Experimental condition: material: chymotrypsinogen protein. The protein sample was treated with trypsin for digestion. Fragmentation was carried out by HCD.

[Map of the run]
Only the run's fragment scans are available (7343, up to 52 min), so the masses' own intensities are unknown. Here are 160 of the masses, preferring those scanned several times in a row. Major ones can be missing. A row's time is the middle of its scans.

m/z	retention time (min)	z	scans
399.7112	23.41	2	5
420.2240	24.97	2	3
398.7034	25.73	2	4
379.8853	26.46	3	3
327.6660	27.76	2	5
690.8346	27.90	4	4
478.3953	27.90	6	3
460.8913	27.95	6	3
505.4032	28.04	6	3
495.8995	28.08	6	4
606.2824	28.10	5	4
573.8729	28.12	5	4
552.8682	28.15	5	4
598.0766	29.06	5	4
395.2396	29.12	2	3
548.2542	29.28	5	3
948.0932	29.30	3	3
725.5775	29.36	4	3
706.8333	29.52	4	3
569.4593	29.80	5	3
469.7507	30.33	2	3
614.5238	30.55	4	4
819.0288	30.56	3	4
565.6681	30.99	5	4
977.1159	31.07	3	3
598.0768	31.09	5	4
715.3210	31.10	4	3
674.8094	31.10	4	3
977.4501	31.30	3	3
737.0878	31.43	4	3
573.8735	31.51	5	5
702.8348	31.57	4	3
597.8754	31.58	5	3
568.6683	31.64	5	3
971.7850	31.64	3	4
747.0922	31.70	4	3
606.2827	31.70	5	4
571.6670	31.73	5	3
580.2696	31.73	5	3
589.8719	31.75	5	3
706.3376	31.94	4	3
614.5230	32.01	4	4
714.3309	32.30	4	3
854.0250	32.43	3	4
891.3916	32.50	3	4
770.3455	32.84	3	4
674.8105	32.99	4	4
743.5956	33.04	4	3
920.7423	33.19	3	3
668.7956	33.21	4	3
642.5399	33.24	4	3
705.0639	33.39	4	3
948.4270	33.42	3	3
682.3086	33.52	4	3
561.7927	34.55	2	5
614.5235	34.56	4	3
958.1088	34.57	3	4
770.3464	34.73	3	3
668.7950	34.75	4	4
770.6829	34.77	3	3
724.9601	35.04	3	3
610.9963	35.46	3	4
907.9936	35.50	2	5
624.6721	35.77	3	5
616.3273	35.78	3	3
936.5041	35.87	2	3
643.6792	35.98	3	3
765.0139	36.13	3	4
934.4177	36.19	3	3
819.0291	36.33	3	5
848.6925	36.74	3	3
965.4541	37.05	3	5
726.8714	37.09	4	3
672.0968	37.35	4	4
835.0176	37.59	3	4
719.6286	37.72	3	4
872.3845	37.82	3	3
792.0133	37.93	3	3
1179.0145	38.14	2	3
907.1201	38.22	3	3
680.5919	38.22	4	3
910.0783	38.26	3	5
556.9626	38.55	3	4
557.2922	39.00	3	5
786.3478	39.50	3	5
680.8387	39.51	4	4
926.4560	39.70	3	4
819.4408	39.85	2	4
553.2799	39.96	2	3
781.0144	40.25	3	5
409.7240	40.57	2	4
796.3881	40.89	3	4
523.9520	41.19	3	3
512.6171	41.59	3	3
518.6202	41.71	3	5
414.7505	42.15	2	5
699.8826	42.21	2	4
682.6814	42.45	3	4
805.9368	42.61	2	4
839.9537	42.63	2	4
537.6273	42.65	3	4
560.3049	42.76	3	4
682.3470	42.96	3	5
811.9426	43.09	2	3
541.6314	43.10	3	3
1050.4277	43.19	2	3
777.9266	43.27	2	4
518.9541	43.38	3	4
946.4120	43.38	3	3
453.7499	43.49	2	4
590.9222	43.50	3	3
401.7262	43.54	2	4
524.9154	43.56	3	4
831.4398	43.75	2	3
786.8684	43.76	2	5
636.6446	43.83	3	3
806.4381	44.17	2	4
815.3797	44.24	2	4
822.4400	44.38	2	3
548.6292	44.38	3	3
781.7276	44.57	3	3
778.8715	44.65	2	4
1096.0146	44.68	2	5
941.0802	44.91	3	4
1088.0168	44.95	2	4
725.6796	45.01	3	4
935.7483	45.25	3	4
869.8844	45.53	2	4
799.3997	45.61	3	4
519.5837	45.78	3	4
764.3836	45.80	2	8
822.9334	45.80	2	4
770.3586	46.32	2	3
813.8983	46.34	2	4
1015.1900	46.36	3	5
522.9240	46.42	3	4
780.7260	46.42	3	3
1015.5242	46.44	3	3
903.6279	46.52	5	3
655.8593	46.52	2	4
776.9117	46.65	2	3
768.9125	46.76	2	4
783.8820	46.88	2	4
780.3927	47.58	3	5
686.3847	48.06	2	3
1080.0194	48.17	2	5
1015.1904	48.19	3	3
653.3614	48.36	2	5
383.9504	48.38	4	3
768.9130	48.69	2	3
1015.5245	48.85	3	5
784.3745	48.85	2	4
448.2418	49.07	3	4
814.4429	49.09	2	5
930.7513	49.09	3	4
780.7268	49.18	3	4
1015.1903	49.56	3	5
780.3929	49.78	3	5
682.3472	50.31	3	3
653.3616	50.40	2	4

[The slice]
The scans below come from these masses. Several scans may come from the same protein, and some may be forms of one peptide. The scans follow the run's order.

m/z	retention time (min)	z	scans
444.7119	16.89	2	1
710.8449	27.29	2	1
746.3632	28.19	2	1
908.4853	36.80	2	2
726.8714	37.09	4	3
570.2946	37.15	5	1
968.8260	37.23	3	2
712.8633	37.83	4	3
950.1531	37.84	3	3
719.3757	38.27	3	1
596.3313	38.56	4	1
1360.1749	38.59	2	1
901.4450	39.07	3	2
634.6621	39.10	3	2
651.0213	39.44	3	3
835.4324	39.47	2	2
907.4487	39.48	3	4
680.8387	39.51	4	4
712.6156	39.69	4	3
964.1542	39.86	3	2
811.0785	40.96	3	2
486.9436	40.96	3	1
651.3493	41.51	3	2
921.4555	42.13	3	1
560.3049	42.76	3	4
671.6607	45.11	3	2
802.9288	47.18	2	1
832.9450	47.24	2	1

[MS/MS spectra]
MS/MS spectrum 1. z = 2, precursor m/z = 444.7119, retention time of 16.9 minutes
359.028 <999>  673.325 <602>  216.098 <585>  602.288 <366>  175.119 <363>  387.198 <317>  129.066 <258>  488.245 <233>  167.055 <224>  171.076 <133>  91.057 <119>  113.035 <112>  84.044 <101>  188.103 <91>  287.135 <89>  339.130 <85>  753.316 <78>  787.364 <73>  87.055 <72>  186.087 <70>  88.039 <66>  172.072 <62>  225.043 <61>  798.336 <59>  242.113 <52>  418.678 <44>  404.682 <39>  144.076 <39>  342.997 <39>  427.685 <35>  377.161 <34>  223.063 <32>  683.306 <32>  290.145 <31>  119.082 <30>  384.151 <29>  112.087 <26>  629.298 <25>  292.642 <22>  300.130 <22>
Leading candidate: TNANTPDR
Reliability: confident, 99%
Peaks accounted for:
ion	m/z
imm N	87.055
imm D	88.039
imm R-NH3	112.087
y1	175.119
internal NA	186.087
a2	188.103
b2	216.098
b3	287.135
y2	290.145
y5-H2O(2+)	292.642
internal NAN	300.130
b4-NH3	384.151
y3	387.198
y4	488.245
y5	602.288
y6	673.325
y7	787.364

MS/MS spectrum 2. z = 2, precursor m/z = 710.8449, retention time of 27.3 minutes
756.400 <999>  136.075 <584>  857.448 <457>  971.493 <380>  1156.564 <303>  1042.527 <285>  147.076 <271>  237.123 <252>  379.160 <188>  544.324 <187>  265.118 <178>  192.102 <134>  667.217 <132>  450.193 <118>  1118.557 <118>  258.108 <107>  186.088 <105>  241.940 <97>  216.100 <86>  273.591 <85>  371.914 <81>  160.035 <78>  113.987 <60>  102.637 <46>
Leading candidate: YTNANTPDRLQQ
Reliability: confident, 99%
Peaks accounted for:
ion	m/z
imm Y	136.075
y1	147.076
internal NA	186.088
internal TN	216.100
a2	237.123
y2-NH3	258.108
b2	265.118
b3	379.160
b4	450.193
y4	544.324
y6	756.400
y7	857.448
y8	971.493
y9	1042.527
y10	1156.564

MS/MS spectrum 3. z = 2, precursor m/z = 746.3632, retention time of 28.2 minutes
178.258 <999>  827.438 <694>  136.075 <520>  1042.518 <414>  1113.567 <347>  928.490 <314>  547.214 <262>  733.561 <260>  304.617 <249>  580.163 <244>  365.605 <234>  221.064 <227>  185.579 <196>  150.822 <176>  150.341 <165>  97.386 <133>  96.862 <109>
Compared with scan 2, this peptide measures about 71.04 Da heavier. Moved by the same mass: that scan's y6 to 827.438 (y7 here), y7 to 928.490 (y8 here), y8 to 1042.518 (y9 here), y9 to 1113.567 (y10 here).
Leading candidate: YTNANTPDRLQQA
Reliability: probable, 90%
Peaks accounted for:
ion	m/z
imm Y	136.075
b5-NH3	547.214
y7	827.438
y8	928.490
y9	1042.518
y10	1113.567

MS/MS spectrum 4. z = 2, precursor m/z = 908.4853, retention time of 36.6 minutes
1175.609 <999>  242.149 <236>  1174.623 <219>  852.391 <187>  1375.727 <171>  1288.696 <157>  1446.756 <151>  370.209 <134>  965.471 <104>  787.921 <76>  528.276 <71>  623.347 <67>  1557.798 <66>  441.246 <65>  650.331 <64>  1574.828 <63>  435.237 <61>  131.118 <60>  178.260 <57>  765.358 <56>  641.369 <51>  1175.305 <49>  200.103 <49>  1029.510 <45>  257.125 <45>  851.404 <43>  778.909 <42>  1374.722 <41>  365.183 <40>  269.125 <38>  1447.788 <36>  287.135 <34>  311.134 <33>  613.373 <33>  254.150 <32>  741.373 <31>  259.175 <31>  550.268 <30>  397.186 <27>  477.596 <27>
Leading candidate: LQQASLPLLSN[Deamidated]TNC[Carbamidomethyl]KK
Reliability: possible, 55%
Next best: LQQASLPLLSNTN[Deamidated]C[Carbamidomethyl]KK, possible, 40%
The doubt is over which residue is modified.
Peaks accounted for (top candidate):
ion	m/z
internal QA	200.103
b2	242.149
internal QQ	257.125
internal QAS-H2O	269.125
internal QAS	287.135
b3	370.209
y3	435.237
b4	441.246
b5	528.276
b6-H2O	623.347
b6	641.369
y5	650.331
y6	765.358
y14-H2O(2+)	778.909
y14(2+)	787.921
y7	852.391
y8	965.471
y10	1175.609
y11	1288.696
y12	1375.727
y13	1446.756
y14-NH3	1557.798
y14	1574.828

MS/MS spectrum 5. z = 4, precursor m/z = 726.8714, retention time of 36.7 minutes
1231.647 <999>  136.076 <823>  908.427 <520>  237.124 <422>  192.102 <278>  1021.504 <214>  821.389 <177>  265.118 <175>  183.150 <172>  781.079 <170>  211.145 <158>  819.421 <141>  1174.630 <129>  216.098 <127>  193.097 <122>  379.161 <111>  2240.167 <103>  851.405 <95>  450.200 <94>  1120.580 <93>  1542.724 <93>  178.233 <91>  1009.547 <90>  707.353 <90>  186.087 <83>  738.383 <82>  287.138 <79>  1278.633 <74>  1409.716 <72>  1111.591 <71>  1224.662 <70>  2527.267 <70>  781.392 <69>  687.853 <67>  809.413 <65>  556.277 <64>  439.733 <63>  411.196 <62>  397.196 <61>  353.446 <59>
Leading candidate: YTNANTPDRLQQASLPLLSNTNC[Carbamidomethyl]K[Carbamidomethyl]K
Reliability: unlikely, 35%
Peaks accounted for:
ion	m/z
imm Y	136.076
internal LP-CO	183.150
internal NA	186.087
internal LP	211.145
internal TN	216.098
a2	237.124
b2	265.118
b3	379.161
y6(2+)	411.196
b4	450.200
y5	707.353
internal PDRLQQ	738.383
y20(3+)	781.079
y6	821.389
y7	908.427
y8	1021.504
y19-H2O(2+)	1111.591
y19(2+)	1120.580
y10	1231.647
b23-NH3(2+)	1278.633
b14-H2O	1542.724
y19	2240.167

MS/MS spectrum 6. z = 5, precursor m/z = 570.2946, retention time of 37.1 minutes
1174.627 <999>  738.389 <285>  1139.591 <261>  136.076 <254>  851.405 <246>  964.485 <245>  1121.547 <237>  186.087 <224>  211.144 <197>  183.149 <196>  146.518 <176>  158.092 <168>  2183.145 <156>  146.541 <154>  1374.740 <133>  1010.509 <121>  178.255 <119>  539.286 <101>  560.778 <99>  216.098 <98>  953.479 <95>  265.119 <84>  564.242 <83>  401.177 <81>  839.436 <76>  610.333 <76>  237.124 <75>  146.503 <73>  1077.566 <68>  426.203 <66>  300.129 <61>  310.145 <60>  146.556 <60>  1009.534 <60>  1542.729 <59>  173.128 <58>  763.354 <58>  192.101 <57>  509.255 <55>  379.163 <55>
Relative to scan 2, the neutral mass is about 1426.76 Da heavier. The peaks in common include scan 2's b2 and b3. Shifted by that mass: scan 2's y6 to 2183.145 (y19 here).
Leading candidate: YTNANTPDRLQQASLPLLSNTNC[Carbamidomethyl]KK
Reliability: probable, 90%
Peaks accounted for:
ion	m/z
imm Y	136.076
internal NA-CO	158.092
internal LP-CO	183.149
internal NA	186.087
internal LP	211.144
internal TN	216.098
a2	237.124
b2	265.119
internal NAN	300.129
b3	379.163
internal TNAN	401.177
y7(2+)	426.203
y9(2+)	539.286
b5	564.242
internal PDRLQ	610.333
internal PDRLQQ	738.389
y7	851.405
y8	964.485
y9	1077.566
y10	1174.627
y12	1374.740
b14-H2O	1542.729
y19	2183.145

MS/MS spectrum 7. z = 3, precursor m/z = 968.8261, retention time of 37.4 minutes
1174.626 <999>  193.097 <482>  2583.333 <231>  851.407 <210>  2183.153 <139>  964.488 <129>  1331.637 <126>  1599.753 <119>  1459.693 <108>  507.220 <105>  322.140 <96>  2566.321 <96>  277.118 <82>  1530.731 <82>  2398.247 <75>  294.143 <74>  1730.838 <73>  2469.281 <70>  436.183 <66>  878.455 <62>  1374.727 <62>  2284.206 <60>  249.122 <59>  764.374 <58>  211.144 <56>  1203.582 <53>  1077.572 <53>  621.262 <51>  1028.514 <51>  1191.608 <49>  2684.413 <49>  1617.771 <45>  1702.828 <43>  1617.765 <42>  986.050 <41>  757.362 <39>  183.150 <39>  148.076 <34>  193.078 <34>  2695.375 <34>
Against scan 6, the neutral mass is about 57.02 Da heavier. Recurring here: scan 6's y7, y8, y9, y10, y12 and y19. Shifted by that mass: that scan's b2 to 322.140, b3 to 436.183, b5 to 621.262.
Leading candidate: [Carbamidomethyl]-YTNANTPDRLQQASLPLLSNTNC[Carbamidomethyl]KK
Reliability: likely, 70%
Peaks accounted for:
ion	m/z
internal LP-CO	183.150
a1	193.097
internal LP	211.144
a2	294.143
b2	322.140
b3	436.183
b4	507.220
b5	621.262
b13-NH3(2+)	757.362
y6	764.374
y7	851.407
y8	964.488
y17(2+)	986.050
y9	1077.572
y10	1174.626
b10	1203.582
b11	1331.637
y12	1374.727
b12	1459.693
b13	1530.731
b14-H2O	1599.753
b14	1617.765
b15	1730.838
y19	2183.153
y20	2284.206
y21	2398.247
y22	2469.281
y23-NH3	2566.321
y23	2583.333

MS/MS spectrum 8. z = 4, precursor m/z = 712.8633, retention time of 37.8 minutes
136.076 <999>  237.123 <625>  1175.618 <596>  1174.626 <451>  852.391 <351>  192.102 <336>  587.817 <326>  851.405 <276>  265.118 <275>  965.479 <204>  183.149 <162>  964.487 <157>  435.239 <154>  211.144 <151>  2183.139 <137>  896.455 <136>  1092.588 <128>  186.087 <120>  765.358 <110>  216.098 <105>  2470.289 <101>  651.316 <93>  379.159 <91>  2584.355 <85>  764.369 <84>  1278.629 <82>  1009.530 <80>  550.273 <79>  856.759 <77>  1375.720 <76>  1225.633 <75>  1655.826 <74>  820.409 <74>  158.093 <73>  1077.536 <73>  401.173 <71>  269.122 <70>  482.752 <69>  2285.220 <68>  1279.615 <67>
Leading candidate: YTNANTPDRLQQASLPLLSNTN[Deamidated]C[Carbamidomethyl]KK
Reliability: unlikely, 30%
Next best: YTNANTPDRLQQ[Deamidated]ASLPLLSNTNC[Carbamidomethyl]KK, unlikely, 25%; YTNANTPDRLQ[Deamidated]QASLPLLSNTNC[Carbamidomethyl]KK, unlikely, 20%; YTNAN[Deamidated]TPDRLQQASLPLLSNTNC[Carbamidomethyl]KK, unlikely, 5%
The doubt is over which residue is modified.
Peaks accounted for (top candidate):
ion	m/z
imm Y	136.076
internal NA-CO	158.093
internal LP-CO	183.149
internal NA	186.087
internal LP	211.144
internal TN	216.098
a2	237.123
b2	265.118
b3	379.159
y3	435.239
y4	550.273
y5	651.316
y6	765.358
y7	852.391
y8	965.479
y19(2+)	1092.588
y10	1175.618
b23-H2O(2+)	1278.629
y12	1375.720
b15-H2O	1655.826
y20	2285.220
y22	2470.289
y23	2584.355

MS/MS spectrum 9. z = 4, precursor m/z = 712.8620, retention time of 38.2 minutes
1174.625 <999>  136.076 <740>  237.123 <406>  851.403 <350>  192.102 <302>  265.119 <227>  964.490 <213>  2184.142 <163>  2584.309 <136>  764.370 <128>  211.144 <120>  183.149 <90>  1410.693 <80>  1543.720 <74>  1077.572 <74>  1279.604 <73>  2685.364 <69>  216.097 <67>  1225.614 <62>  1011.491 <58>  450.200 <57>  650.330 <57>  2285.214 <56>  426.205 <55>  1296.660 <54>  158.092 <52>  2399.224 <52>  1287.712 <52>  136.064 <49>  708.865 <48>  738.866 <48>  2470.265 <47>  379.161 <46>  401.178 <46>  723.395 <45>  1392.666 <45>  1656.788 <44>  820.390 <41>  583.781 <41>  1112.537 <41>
Leading candidate: YTNANTPDRLQQ[Deamidated]ASLPLLSNTNC[Carbamidomethyl]KK
Reliability: possible, 40%
Next best: YTNANTPDRLQ[Deamidated]QASLPLLSNTNC[Carbamidomethyl]KK, unlikely, 35%; YTNAN[Deamidated]TPDRLQQASLPLLSNTNC[Carbamidomethyl]KK, unlikely, 15%
The doubt is over which residue is modified.
Peaks accounted for (top candidate):
ion	m/z
imm Y	136.076
internal LP-CO	183.149
internal LP	211.144
internal TN	216.097
a2	237.123
b2	265.119
b3	379.161
internal TNAN	401.178
y7(2+)	426.205
b4	450.200
y5	650.330
y13(2+)	723.395
y6	764.370
y7	851.403
y8	964.490
y9	1077.572
y10	1174.625
y11	1287.712
b14-H2O	1543.720
b15-H2O	1656.788
y19	2184.142
y20	2285.214
y21	2399.224
y22	2470.265
y23	2584.309
y24	2685.364

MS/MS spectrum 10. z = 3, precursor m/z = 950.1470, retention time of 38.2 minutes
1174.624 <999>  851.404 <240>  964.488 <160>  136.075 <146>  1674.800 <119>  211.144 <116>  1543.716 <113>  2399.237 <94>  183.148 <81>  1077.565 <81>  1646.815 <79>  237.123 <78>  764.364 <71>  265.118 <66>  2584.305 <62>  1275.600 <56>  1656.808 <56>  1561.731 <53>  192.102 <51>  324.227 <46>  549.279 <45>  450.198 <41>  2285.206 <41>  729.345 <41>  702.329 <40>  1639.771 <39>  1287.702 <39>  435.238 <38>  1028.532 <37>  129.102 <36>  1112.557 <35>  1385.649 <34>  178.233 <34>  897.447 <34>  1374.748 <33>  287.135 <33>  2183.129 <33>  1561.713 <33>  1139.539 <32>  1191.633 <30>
Compared with scan 6, this peptide measures about 0.98 Da heavier. Recurring here: that scan's b2, y7, y8, y9, y10, y12 and y19.
Leading candidate: YTNAN[Deamidated]TPDRLQQASLPLLSNTNC[Carbamidomethyl]KK
Reliability: possible, 60%
Next best: YTNANTPDRLQ[Deamidated]QASLPLLSNTNC[Carbamidomethyl]KK, unlikely, 30%
The doubt is over which residue is modified.
Peaks accounted for (top candidate):
ion	m/z
y1-H2O	129.102
imm Y	136.075
internal LP-CO	183.148
internal LP	211.144
a2	237.123
b2	265.118
internal TNA	287.135
internal LPL	324.227
y3	435.238
b4	450.198
y4	549.279
b12(2+)	702.329
b13-NH3(2+)	729.345
y6	764.364
y7	851.404
y8	964.488
y9	1077.565
y10	1174.624
b11	1275.600
y11	1287.702
y12	1374.748
b12-H2O	1385.649
b14-H2O	1543.716
b14	1561.731
a15	1646.815
b15-H2O	1656.808
b15	1674.800
y19	2183.129
y21	2399.237
y23	2584.305

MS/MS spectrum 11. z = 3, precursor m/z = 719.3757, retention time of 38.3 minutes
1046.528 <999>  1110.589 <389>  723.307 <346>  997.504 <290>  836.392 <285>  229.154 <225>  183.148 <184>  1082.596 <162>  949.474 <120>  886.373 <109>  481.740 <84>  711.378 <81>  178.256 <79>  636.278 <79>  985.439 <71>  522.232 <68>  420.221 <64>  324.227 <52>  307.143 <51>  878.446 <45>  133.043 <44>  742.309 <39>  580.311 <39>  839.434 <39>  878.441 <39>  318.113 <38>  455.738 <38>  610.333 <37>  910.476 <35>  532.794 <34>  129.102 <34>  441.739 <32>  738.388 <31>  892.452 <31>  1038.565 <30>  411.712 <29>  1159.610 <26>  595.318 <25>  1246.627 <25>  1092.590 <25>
Leading candidate: TPDRLQQASLPLLSNTNC[Carbamidomethyl]K
Reliability: confident, 99%
Peaks accounted for:
ion	m/z
y1-H2O	129.102
imm C(cam)	133.043
y2	307.143
internal LPL	324.227
b7-NH3(2+)	411.712
b7(2+)	420.221
b8(2+)	455.738
y4	522.232
y10(2+)	580.311
b11-H2O(2+)	595.318
internal PDRLQ	610.333
y5	636.278
b6	711.378
y6	723.307
internal PDRLQQ	738.388
y7	836.392
b7	839.434
b8-H2O	892.452
b8	910.476
y8	949.474
b9	997.504
y9	1046.528
a10	1082.596
b10	1110.589
y10	1159.610

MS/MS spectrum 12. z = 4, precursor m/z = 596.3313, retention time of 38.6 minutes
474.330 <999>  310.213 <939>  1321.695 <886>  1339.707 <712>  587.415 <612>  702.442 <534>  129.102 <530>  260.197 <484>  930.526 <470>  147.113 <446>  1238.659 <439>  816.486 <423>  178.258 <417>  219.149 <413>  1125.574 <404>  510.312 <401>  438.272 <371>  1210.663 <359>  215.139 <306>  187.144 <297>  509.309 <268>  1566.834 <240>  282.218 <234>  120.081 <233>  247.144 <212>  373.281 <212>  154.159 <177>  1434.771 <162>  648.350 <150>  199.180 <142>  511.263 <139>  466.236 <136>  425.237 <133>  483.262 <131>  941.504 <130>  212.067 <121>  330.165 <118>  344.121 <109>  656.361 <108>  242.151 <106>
Leading candidate: VFKNSK[Carbamidomethyl]YNSLTINNDITLLK
Reliability: unlikely, 30%
Next best: VFK[Carbamidomethyl]NSKYNSLTINNDITLLK, unlikely, 30%; [Carbamidomethyl]-VFKNSKYNSLTINNDITLLK, unlikely, 15%
The doubt is over which residue is modified.
Peaks accounted for (top candidate):
ion	m/z
imm F	120.081
y1-H2O	129.102
y1	147.113
y3(2+)	187.144
internal LT	215.139
a2	219.149
b2	247.144
y2	260.197
internal DIT	330.165
internal NND	344.121
y3	373.281
y4	474.330
b8-NH3(2+)	511.263
y5	587.415
y6	702.442
y7	816.486
y8	930.526
b9	1125.574
a10	1210.663
b10	1238.659
b11-H2O	1321.695
b11	1339.707
b12-H2O	1434.771
b13	1566.834

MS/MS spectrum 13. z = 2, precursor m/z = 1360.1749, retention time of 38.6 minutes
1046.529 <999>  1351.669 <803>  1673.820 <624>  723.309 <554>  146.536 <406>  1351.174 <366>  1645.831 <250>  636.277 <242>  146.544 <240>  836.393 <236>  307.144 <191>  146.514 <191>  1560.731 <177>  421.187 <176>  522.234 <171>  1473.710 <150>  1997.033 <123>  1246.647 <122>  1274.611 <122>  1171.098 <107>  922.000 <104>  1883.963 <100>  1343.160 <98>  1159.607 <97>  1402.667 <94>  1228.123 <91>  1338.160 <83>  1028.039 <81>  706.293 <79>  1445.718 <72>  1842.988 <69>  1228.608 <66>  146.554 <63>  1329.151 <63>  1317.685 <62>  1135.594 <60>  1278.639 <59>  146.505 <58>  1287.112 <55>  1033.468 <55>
Against scan 6, this peptide measures about 128.10 Da lighter. Moved by the same mass: that scan's y7 to 723.309 (y6 here), y8 to 836.393 (y7 here), y10 to 1046.529 (y9 here), y12 to 1246.647 (y11 here).
Leading candidate: YTNANTPDRLQQASLPLLSNTNC[Carbamidomethyl]K
Reliability: confident, 99%
Peaks accounted for:
ion	m/z
y2	307.144
y3	421.187
y4	522.234
y5	636.277
y6	723.309
y7	836.393
y16(2+)	922.000
y18(2+)	1028.039
b9	1033.468
y9	1046.529
y20(2+)	1135.594
y10	1159.607
y21(2+)	1171.098
y22(2+)	1228.123
y11	1246.647
b11	1274.611
y23(2+)	1278.639
b23(2+)	1287.112
y12	1317.685
prec-H2O(2+)	1351.174
prec-NH3(2+)	1351.669
b12	1402.667
a13	1445.718
b13	1473.710
b14	1560.731
a15	1645.831
b15	1673.820
y16	1842.988
b17	1883.963
b18	1997.033

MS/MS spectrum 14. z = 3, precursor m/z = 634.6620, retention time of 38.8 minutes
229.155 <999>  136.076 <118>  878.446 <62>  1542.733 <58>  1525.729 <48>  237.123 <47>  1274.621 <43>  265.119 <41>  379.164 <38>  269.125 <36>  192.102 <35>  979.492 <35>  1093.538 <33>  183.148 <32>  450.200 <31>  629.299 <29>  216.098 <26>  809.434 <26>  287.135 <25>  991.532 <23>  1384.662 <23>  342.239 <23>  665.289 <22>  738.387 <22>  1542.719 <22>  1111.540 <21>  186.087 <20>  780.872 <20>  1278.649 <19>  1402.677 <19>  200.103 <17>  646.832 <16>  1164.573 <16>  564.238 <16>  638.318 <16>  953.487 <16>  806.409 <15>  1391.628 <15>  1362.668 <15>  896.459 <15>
Relative to scan 2, this peptide measures about 481.29 Da heavier. Recurring here: scan 2's b2, b3 and b4.
Leading candidate: YTNANTPDRLQQASLPL
Reliability: confident, 99%
Peaks accounted for:
ion	m/z
imm Y	136.076
internal NA	186.087
internal QA	200.103
internal TN	216.098
y2	229.155
a2	237.123
b2	265.119
internal TNA-H2O	269.125
internal TNA	287.135
y3	342.239
b3	379.164
b4	450.200
b5	564.238
b11-NH3(2+)	629.299
b6	665.289
internal PDRLQQ	738.387
b14(2+)	780.872
b11	1274.621
b12-H2O	1384.662
b12	1402.677
b14-H2O	1542.733

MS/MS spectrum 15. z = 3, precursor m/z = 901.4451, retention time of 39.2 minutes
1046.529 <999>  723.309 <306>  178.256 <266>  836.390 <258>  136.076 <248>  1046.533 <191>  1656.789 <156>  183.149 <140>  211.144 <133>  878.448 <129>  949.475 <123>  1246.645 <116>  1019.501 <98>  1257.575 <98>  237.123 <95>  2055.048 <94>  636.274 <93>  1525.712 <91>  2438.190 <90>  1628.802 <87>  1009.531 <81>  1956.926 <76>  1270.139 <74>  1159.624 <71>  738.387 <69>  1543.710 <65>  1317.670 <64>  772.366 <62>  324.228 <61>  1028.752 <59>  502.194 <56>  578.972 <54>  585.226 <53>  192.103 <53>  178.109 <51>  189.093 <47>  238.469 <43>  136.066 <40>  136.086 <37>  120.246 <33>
Leading candidate: YTN[Ammonia-loss]ANTPDRLQQASLPLLSNTNC[Carbamidomethyl]K
Reliability: unlikely, 35%
Next best: YTNAN[Ammonia-loss]TPDRLQQASLPLLSNTNC[Carbamidomethyl]K, unlikely, 35%
The doubt is over which residue is modified.
Peaks accounted for (top candidate):
ion	m/z
imm Y	136.076
internal LP-CO	183.149
internal LP	211.144
a2	237.123
internal LPL	324.228
y5	636.274
y6	723.309
internal PDRLQQ	738.387
b14(2+)	772.366
y7	836.390
y8	949.475
y9	1046.529
y10	1159.624
y11	1246.645
b11	1257.575
y23(2+)	1270.139
y12	1317.670
b14-H2O	1525.712
b14	1543.710
a15	1628.802
b15	1656.789
y18	2055.048
y22	2438.190

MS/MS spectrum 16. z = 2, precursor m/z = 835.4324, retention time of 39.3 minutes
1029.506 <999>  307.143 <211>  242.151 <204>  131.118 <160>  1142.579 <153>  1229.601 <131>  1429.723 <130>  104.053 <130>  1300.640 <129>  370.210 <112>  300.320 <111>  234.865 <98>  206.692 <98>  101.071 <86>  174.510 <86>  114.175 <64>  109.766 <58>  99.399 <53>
Leading candidate: LQQASLPLLSN[Ammonia-loss]TNC[Carbamidomethyl]K
Reliability: unlikely, 20%
Next best: LQQASLPLLSNTN[Ammonia-loss]C[Carbamidomethyl]K, unlikely, 20%
The doubt is over which residue is modified.
Peaks accounted for (top candidate):
ion	m/z
imm Q	101.071
b2	242.151
y2	307.143
b3	370.210
y9	1029.506
y10	1142.579
y11	1229.601
y12	1300.640

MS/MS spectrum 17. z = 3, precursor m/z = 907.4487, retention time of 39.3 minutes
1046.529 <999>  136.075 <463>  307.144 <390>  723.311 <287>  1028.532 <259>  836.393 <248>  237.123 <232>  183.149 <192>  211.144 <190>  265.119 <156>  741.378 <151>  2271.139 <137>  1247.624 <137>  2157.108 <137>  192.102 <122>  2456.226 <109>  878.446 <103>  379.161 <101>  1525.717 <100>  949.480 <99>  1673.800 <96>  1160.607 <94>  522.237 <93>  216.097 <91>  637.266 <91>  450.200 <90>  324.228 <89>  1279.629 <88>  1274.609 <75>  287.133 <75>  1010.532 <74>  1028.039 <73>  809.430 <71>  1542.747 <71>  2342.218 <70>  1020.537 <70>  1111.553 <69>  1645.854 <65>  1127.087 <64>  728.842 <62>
Leading candidate: none found

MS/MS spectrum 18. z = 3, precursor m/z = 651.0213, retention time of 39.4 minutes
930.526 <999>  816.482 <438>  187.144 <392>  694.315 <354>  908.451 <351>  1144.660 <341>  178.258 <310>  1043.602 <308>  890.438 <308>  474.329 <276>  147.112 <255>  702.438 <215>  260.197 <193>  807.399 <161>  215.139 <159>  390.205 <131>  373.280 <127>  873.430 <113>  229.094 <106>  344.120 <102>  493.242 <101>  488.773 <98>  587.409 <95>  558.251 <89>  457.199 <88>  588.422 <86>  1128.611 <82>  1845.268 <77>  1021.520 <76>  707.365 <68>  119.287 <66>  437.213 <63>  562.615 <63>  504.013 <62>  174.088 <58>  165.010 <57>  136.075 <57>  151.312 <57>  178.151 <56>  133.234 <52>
Leading candidate: NSKYNSLTINNDITLLK
Reliability: confident, 99%
Peaks accounted for:
ion	m/z
imm Y	136.075
y1	147.112
a2	174.088
y3(2+)	187.144
internal LT	215.139
internal NN	229.094
y2	260.197
internal NND	344.120
y3	373.280
y4	474.329
b4	493.242
y5	587.409
b6	694.315
y6	702.438
b7	807.399
y7	816.482
b8-H2O	890.438
b8	908.451
y8	930.526
b9	1021.520
y9	1043.602
y10	1144.660

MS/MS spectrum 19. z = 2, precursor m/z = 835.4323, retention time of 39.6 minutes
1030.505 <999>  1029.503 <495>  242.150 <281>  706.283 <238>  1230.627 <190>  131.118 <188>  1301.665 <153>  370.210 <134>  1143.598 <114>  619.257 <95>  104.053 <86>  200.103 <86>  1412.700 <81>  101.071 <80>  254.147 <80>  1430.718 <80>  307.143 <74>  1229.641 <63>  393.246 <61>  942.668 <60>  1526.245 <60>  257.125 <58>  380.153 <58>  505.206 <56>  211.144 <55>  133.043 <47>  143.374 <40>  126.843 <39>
Leading candidate: LQQASLPLLSNTN[Ammonia-loss]C[Carbamidomethyl]K
Reliability: possible, 60%
Next best: LQQASLPLLSN[Ammonia-loss]TNC[Carbamidomethyl]K, unlikely, 10%
The doubt is over which residue is modified.
Peaks accounted for (top candidate):
ion	m/z
imm Q	101.071
imm C(cam)	133.043
b2	242.150
y2	307.143
b3	370.210
y4	505.206
y5	619.257
y6	706.283
y9	1029.503

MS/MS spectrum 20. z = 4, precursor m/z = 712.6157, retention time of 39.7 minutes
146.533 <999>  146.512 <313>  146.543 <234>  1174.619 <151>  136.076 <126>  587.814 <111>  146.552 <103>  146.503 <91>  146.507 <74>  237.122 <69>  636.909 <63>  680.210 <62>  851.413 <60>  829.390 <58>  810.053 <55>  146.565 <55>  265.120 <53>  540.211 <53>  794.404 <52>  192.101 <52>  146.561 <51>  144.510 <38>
The same neutral mass as scan 6, at another charge, but 3 min later. Shared peaks include scan 6's b2, y7 and y10.
Leading candidate: YTNANTPDRLQQASLPLLSNTNC[Carbamidomethyl]KK
Reliability: possible, 60%
Peaks accounted for:
ion	m/z
imm Y	136.076
a2	237.122
b2	265.120
y10(2+)	587.814
y7	851.413
y10	1174.619

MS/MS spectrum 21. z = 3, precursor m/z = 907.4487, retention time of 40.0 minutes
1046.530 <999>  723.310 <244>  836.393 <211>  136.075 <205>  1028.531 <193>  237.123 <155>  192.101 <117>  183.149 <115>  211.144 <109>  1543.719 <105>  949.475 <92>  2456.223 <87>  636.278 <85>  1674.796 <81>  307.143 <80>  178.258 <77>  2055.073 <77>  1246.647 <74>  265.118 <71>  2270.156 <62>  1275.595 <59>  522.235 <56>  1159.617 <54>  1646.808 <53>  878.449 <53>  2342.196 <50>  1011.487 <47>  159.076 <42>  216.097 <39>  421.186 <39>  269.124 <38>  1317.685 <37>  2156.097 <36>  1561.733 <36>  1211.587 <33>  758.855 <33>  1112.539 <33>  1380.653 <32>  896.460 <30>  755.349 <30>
Leading candidate: YTNANTPDRLQ[Deamidated]QASLPLLSNTNC[Carbamidomethyl]K
Reliability: unlikely, 35%
Next best: YTN[Deamidated]ANTPDRLQQASLPLLSNTNC[Carbamidomethyl]K, unlikely, 30%; YTNAN[Deamidated]TPDRLQQASLPLLSNTNC[Carbamidomethyl]K, unlikely, 25%
The doubt is over which residue is modified.
Peaks accounted for (top candidate):
ion	m/z
imm Y	136.075
internal AS	159.076
internal LP-CO	183.149
internal LP	211.144
internal TN	216.097
a2	237.123
b2	265.118
y2	307.143
y3	421.186
y4	522.235
y5	636.278
y6	723.310
y7	836.393
y8	949.475
y18(2+)	1028.531
y9	1046.530
y10	1159.617
y11	1246.647
b11	1275.595
y12	1317.685
b14-H2O	1543.719
b14	1561.733
a15	1646.808
b15	1674.796
y21	2342.196
y22	2456.223

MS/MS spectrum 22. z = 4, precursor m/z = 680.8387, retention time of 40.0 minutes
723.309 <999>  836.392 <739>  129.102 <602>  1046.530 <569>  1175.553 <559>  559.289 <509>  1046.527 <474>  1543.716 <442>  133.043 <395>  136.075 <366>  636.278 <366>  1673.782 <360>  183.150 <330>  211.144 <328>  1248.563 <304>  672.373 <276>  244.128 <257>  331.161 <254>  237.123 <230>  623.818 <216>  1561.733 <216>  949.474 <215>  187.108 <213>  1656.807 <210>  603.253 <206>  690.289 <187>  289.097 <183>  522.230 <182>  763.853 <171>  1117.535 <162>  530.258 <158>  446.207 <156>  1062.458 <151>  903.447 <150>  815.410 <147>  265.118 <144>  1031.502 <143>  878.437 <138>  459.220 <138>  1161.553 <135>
Leading candidate: YTNAN[Deamidated]TPDRLQQASLPLLSNTNC[Carbamidomethyl]K
Reliability: unlikely, 30%
Next best: YTN[Deamidated]ANTPDRLQQASLPLLSNTNC[Carbamidomethyl]K, unlikely, 25%; YTNANTPDRLQQ[Deamidated]ASLPLLSNTNC[Carbamidomethyl]K, unlikely, 15%; YTNANTPDRLQ[Deamidated]QASLPLLSNTNC[Carbamidomethyl]K, unlikely, 15%
The doubt is over which residue is modified.
Peaks accounted for (top candidate):
ion	m/z
y1-H2O	129.102
imm C(cam)	133.043
imm Y	136.075
internal LP-CO	183.150
internal LP	211.144
a2	237.123
b2	265.118
y4	522.230
y5	636.278
y6	723.309
y7	836.392
y8	949.474
y9	1046.530
b14-H2O	1543.716
b14	1561.733
b15-H2O	1656.807

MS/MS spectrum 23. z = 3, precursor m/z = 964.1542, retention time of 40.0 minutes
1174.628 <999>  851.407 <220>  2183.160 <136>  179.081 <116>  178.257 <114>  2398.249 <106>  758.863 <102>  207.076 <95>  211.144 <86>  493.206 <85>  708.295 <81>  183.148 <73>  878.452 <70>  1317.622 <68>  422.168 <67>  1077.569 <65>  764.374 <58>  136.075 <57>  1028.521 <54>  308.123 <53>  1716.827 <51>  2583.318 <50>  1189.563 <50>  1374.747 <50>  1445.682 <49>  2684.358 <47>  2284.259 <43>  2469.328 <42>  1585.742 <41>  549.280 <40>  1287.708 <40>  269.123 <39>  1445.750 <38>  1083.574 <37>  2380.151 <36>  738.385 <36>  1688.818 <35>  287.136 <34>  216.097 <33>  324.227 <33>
Compared with scan 6, the neutral mass is about 43.00 Da heavier. The peaks in common include that scan's y7, y9, y10, y12 and y19. Moved by the same mass: that scan's b2 to 308.123, b3 to 422.168.
Leading candidate: [Carbamyl]-YTNANTPDRLQQASLPLLSNTNC[Carbamidomethyl]KK
Reliability: probable, 90%
Peaks accounted for:
ion	m/z
imm Y	136.075
a1	179.081
internal LP-CO	183.148
b1	207.076
internal LP	211.144
internal TN	216.097
internal TNA-H2O	269.123
internal TNA	287.136
b2	308.123
internal LPL	324.227
b3	422.168
b4	493.206
y4	549.280
b6	708.295
internal PDRLQQ	738.385
b13(2+)	758.863
y6	764.374
y7	851.407
y9	1077.569
y19-NH3(2+)	1083.574
y10	1174.628
b10	1189.563
y11	1287.708
b11	1317.622
y12	1374.747
b12	1445.682
b14-H2O	1585.742
b15	1716.827
y19	2183.160
y21	2398.249
y22	2469.328
y23	2583.318
y24	2684.358

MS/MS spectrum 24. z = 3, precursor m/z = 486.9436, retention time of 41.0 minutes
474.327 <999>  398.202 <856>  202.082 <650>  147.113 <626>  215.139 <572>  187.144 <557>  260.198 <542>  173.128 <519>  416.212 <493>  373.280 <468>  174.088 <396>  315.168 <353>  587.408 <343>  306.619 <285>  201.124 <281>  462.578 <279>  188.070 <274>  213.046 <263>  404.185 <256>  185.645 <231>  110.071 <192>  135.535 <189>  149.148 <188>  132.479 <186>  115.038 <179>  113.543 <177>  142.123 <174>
Against scan 18, this peptide measures about 492.23 Da lighter. Shared peaks include scan 18's y1, y2, y3, y3(2+), y4 and y5. Shifted by that mass: that scan's b6 to 202.082 (b2 here), b7 to 315.168 (b3 here), b8 to 416.212 (b4 here).
Leading candidate: NSLTINNDITLLK
Reliability: confident, 99%
Peaks accounted for:
ion	m/z
y1	147.113
internal SL-CO	173.128
a2	174.088
y3(2+)	187.144
internal SL	201.124
b2	202.082
internal LT	215.139
y2	260.198
b3	315.168
y3	373.280
b4-H2O	398.202
b4	416.212
y4	474.327
y5	587.408

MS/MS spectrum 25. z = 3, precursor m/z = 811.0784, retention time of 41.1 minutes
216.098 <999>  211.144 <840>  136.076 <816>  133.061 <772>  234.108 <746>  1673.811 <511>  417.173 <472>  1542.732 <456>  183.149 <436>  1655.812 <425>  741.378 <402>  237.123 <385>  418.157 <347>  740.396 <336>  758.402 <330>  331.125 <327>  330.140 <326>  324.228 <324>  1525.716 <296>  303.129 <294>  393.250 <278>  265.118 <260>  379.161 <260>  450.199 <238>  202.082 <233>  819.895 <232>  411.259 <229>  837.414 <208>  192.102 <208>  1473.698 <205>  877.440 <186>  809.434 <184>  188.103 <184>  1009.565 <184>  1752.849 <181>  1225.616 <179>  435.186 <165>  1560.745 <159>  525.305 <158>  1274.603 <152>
Against scan 13, the neutral mass is about 288.12 Da lighter. The peaks in common include scan 13's b11, b13, b14 and b15. Shifted by that mass: that scan's y3 to 133.061 (y1 here), y4 to 234.108 (y2 here), y6 to 435.186 (y4 here), y9 to 758.402 (y7 here).
Leading candidate: YTNANTPDRLQQASLPLLSNTN
Reliability: probable, 90%
Peaks accounted for:
ion	m/z
y1	133.061
imm Y	136.076
internal LP-CO	183.149
internal SN	202.082
internal LP	211.144
y2-H2O	216.098
y2	234.108
a2	237.123
b2	265.118
internal SNT	303.129
internal LPL	324.228
y3-H2O	330.140
y3-NH3	331.125
b3	379.161
internal SLPL	411.259
y4-H2O	417.173
y4-NH3	418.157
y4	435.186
b4	450.199
internal PLLSN	525.305
y7-H2O	740.396
y7-NH3	741.378
y7	758.402
b15(2+)	837.414
b16-NH3(2+)	877.440
b11	1274.603
b13	1473.698
b14-H2O	1542.732
b14	1560.745
b15-H2O	1655.812
b15	1673.811
b16-H2O	1752.849

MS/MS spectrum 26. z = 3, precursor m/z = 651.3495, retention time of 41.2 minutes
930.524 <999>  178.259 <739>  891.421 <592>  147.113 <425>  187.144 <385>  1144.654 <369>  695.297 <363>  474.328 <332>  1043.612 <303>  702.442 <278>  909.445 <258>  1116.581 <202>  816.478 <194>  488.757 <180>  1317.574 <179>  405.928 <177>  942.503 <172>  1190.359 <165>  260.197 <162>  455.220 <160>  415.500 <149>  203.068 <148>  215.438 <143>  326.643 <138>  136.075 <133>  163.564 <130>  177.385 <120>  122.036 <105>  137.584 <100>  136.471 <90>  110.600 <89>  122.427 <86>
Relative to scan 18, the neutral mass is about 0.98 Da heavier. The peaks in common include that scan's y2, y3(2+), y4, y6, y7, y8, y9 and y10. Shifted by that mass: scan 18's b6 to 695.297, b8 to 909.445.
Leading candidate: N[Deamidated]SKYNSLTINNDITLLK
Reliability: likely, 80%
Next best: NSKYN[Deamidated]SLTINNDITLLK, unlikely, 15%
The doubt is over which residue is modified.
Peaks accounted for (top candidate):
ion	m/z
imm Y	136.075
y1	147.113
y3(2+)	187.144
b2	203.068
y2	260.197
b8(2+)	455.220
y4	474.328
b6	695.297
y6	702.442
y7	816.478
b8-H2O	891.421
b8	909.445
y8	930.524
y9	1043.612
y10	1144.654

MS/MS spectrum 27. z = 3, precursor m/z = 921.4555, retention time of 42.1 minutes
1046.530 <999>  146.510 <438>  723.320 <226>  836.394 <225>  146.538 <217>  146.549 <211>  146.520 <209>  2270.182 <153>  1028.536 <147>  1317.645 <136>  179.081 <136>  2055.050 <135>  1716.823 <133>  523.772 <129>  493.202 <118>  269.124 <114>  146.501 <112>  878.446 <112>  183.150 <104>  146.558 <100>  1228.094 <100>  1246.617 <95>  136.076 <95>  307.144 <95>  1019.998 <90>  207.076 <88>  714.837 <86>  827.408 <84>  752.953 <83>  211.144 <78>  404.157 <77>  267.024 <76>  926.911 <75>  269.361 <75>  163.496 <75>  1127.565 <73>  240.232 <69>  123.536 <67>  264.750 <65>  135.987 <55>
Leading candidate: [Carbamyl]-YTNANTPDRLQQASLPLLSNTNC[Carbamidomethyl]K
Reliability: possible, 40%
Peaks accounted for:
ion	m/z
imm Y	136.076
a1	179.081
internal LP-CO	183.150
b1	207.076
internal LP	211.144
y2	307.144
b3-H2O	404.157
b4	493.202
y9(2+)	523.772
b12-NH3(2+)	714.837
y6	723.320
y7	836.394
y9-H2O	1028.536
y9	1046.530
b11	1317.645
b15	1716.823
y18	2055.050
y20	2270.182

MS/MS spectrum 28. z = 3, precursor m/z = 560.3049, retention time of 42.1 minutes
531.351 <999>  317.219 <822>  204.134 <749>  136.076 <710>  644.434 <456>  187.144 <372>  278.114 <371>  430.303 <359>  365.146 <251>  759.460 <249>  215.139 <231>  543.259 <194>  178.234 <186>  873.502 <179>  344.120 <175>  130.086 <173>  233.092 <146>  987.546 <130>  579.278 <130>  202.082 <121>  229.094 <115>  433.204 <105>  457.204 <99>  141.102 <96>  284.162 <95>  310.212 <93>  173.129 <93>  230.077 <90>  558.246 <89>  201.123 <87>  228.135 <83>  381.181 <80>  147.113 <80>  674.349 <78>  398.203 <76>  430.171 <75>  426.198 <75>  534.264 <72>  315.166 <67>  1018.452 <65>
Leading candidate: none found

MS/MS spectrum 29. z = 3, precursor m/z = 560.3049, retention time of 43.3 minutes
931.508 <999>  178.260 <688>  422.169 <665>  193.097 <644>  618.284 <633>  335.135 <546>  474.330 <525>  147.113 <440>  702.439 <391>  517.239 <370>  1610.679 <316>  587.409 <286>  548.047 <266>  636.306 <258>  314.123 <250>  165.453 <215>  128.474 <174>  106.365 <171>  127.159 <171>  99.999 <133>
Relative to scan 24, this peptide measures about 220.08 Da heavier. Shared peaks include that scan's y1, y4 and y5. Shifted by that mass: that scan's b2 to 422.169 (b3 here), b4 to 636.306 (b5 here).
Leading candidate: [Carbamidomethyl]-YNSLTINNDITLLK
Reliability: likely, 75%
Peaks accounted for:
ion	m/z
y1	147.113
a1	193.097
b2	335.135
b3	422.169
y4	474.330
b4-H2O	517.239
y5	587.409
b5-H2O	618.284
b5	636.306
y6	702.439

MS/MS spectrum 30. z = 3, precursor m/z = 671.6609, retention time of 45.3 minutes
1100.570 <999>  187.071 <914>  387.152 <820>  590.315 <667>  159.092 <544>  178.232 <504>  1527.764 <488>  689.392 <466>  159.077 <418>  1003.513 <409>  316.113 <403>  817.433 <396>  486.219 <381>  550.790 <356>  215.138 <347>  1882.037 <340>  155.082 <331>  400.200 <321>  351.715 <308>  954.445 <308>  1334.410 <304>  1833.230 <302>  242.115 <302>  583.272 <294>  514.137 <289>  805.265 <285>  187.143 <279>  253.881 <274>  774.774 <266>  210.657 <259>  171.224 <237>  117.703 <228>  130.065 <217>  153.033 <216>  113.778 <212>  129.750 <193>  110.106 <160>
Leading candidate: GEEAVPGSWPWQVSLQDK
Reliability: confident, 99%
Peaks accounted for:
ion	m/z
internal PG	155.082
a2	159.077
imm W	159.092
b2	187.071
internal PGS	242.115
b3	316.113
b4	387.152
b5	486.219
y9(2+)	550.790
b6	583.272
y5	590.315
y6	689.392
y7	817.433
y8	1003.513
y9	1100.570
y13	1527.764

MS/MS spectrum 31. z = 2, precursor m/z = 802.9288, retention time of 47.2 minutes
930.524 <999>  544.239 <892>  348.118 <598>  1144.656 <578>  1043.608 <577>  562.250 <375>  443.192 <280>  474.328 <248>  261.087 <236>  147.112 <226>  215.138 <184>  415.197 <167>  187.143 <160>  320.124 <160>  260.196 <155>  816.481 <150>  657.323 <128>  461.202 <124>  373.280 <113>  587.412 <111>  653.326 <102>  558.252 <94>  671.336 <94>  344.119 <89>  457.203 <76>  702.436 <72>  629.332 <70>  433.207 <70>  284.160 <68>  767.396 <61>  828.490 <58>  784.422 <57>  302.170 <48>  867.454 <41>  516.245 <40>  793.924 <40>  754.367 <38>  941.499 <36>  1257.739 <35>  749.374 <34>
Compared with scan 24, the neutral mass is about 146.03 Da heavier. The peaks in common include scan 24's y1, y2, y3, y4 and y5. Shifted by that mass: that scan's b2 to 348.118 (b3 here), b3 to 461.202 (b4 here), b4 to 562.250 (b5 here).
Leading candidate: YN[Ammonia-loss]SLTINNDITLLK
Reliability: likely, 70%
Peaks accounted for:
ion	m/z
y1	147.112
internal LT-CO	187.143
internal LT	215.138
y2	260.196
b2	261.087
internal SLT-H2O	284.160
internal SLT	302.170
a3	320.124
internal NND	344.119
b3	348.118
y3	373.280
a4	433.207
b4-H2O	443.192
internal INND	457.203
b4	461.202
y4	474.328
b5-H2O	544.239
b5	562.250
y5	587.412
b6-H2O	657.323
y6	702.436
prec-H2O(2+)	793.924
y7	816.481
y8	930.524
y9	1043.608
y10	1144.656
y11	1257.739

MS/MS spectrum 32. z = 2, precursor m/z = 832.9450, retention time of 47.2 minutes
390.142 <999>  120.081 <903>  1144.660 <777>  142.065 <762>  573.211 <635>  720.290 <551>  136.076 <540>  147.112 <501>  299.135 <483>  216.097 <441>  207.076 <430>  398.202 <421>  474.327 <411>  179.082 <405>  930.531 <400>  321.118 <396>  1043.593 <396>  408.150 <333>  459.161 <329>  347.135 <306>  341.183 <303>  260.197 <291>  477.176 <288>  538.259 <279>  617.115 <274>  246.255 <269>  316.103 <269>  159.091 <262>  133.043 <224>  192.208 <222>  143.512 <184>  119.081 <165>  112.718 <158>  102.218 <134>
Compared with scan 24, the neutral mass is about 206.07 Da heavier. The peaks in common include scan 24's y1, y2 and y4. Moved by the same mass: scan 24's b2 to 408.150 (b3 here).
Leading candidate: [Carbamyl]-YNSLTINNDITLLK
Reliability: probable, 90%
Peaks accounted for:
ion	m/z
imm Y	136.076
y1	147.112
a1	179.082
b1	207.076
y2	260.197
b2	321.118
b3-H2O	390.142
b3	408.150
y4	474.327
y8	930.531
y9	1043.593
y10	1144.660

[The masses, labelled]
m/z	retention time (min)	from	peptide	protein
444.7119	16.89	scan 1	TNANTPDR	Chymotrypsinogen A (P00766)
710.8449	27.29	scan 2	YTNANTPDRLQQ	Chymotrypsinogen A (P00766)
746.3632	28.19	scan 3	YTNANTPDRLQQA	Chymotrypsinogen A (P00766)
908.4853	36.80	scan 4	LQQASLPLLSN[Deamidated]TNC[Carbamidomethyl]KK (site uncertain)	Chymotrypsinogen A (P00766)
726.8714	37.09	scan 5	YTNANTPDRLQQASLPLLSNTNC[Carbamidomethyl]K[Carbamidomethyl]K (only a guess)	Chymotrypsinogen A (P00766), if the peptide is right
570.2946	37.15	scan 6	YTNANTPDRLQQASLPLLSNTNC[Carbamidomethyl]KK	Chymotrypsinogen A (P00766)
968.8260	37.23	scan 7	[Carbamidomethyl]-YTNANTPDRLQQASLPLLSNTNC[Carbamidomethyl]KK (uncertain)	Chymotrypsinogen A (P00766), if the peptide is right
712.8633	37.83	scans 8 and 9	YTNANTPDRLQQ[Deamidated]ASLPLLSNTNC[Carbamidomethyl]KK (site uncertain)	Chymotrypsinogen A (P00766)
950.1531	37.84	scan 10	YTNAN[Deamidated]TPDRLQQASLPLLSNTNC[Carbamidomethyl]KK (site uncertain)	Chymotrypsinogen A (P00766)
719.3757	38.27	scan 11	TPDRLQQASLPLLSNTNC[Carbamidomethyl]K	Chymotrypsinogen A (P00766)
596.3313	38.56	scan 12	VFKNSK[Carbamidomethyl]YNSLTINNDITLLK (only a guess)	Chymotrypsinogen A (P00766), if the peptide is right
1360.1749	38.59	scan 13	YTNANTPDRLQQASLPLLSNTNC[Carbamidomethyl]K	Chymotrypsinogen A (P00766)
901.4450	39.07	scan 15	YTN[Ammonia-loss]ANTPDRLQQASLPLLSNTNC[Carbamidomethyl]K (only a guess)	Chymotrypsinogen A (P00766), if the peptide is right
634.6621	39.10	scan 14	YTNANTPDRLQQASLPL	Chymotrypsinogen A (P00766)
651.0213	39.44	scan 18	NSKYNSLTINNDITLLK	Chymotrypsinogen A (P00766)
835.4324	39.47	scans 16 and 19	LQQASLPLLSNTN[Ammonia-loss]C[Carbamidomethyl]K (uncertain)	Chymotrypsinogen A (P00766), if the peptide is right
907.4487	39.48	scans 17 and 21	YTNANTPDRLQ[Deamidated]QASLPLLSNTNC[Carbamidomethyl]K (site uncertain)	Chymotrypsinogen A (P00766)
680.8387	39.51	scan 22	YTNAN[Deamidated]TPDRLQQASLPLLSNTNC[Carbamidomethyl]K (site uncertain)	Chymotrypsinogen A (P00766)
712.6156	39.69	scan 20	YTNANTPDRLQQASLPLLSNTNC[Carbamidomethyl]KK (uncertain)	Chymotrypsinogen A (P00766), if the peptide is right
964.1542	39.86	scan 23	[Carbamyl]-YTNANTPDRLQQASLPLLSNTNC[Carbamidomethyl]KK	Chymotrypsinogen A (P00766)
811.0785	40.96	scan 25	YTNANTPDRLQQASLPLLSNTN	Chymotrypsinogen A (P00766)
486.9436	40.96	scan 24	NSLTINNDITLLK	Chymotrypsinogen A (P00766)
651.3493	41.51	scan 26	N[Deamidated]SKYNSLTINNDITLLK (site uncertain)	Chymotrypsinogen A (P00766)
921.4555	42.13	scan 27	[Carbamyl]-YTNANTPDRLQQASLPLLSNTNC[Carbamidomethyl]K (only a guess)	Chymotrypsinogen A (P00766), if the peptide is right
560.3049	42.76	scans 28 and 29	[Carbamidomethyl]-YNSLTINNDITLLK (uncertain)	Chymotrypsinogen A (P00766), if the peptide is right
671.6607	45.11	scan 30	GEEAVPGSWPWQVSLQDK	Chymotrypsinogen A (P00766)
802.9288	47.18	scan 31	YN[Ammonia-loss]SLTINNDITLLK (uncertain)	Chymotrypsinogen A (P00766), if the peptide is right
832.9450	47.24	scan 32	[Carbamyl]-YNSLTINNDITLLK	Chymotrypsinogen A (P00766)

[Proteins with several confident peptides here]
- Scans 1, 2, 3, 4, 6, 8, 9, 10, 11, 13, 14, 18, 21, 22, 23, 24, 25, 26, 30 and 32: 13 peptides of Chymotrypsinogen A (P00766). These scans cover residues 19-36, 91-107 and 146-170 of its 245 residues. Scans 5, 7, 12, 15, 16, 19, 20, 27, 29 and 31 may belong here too.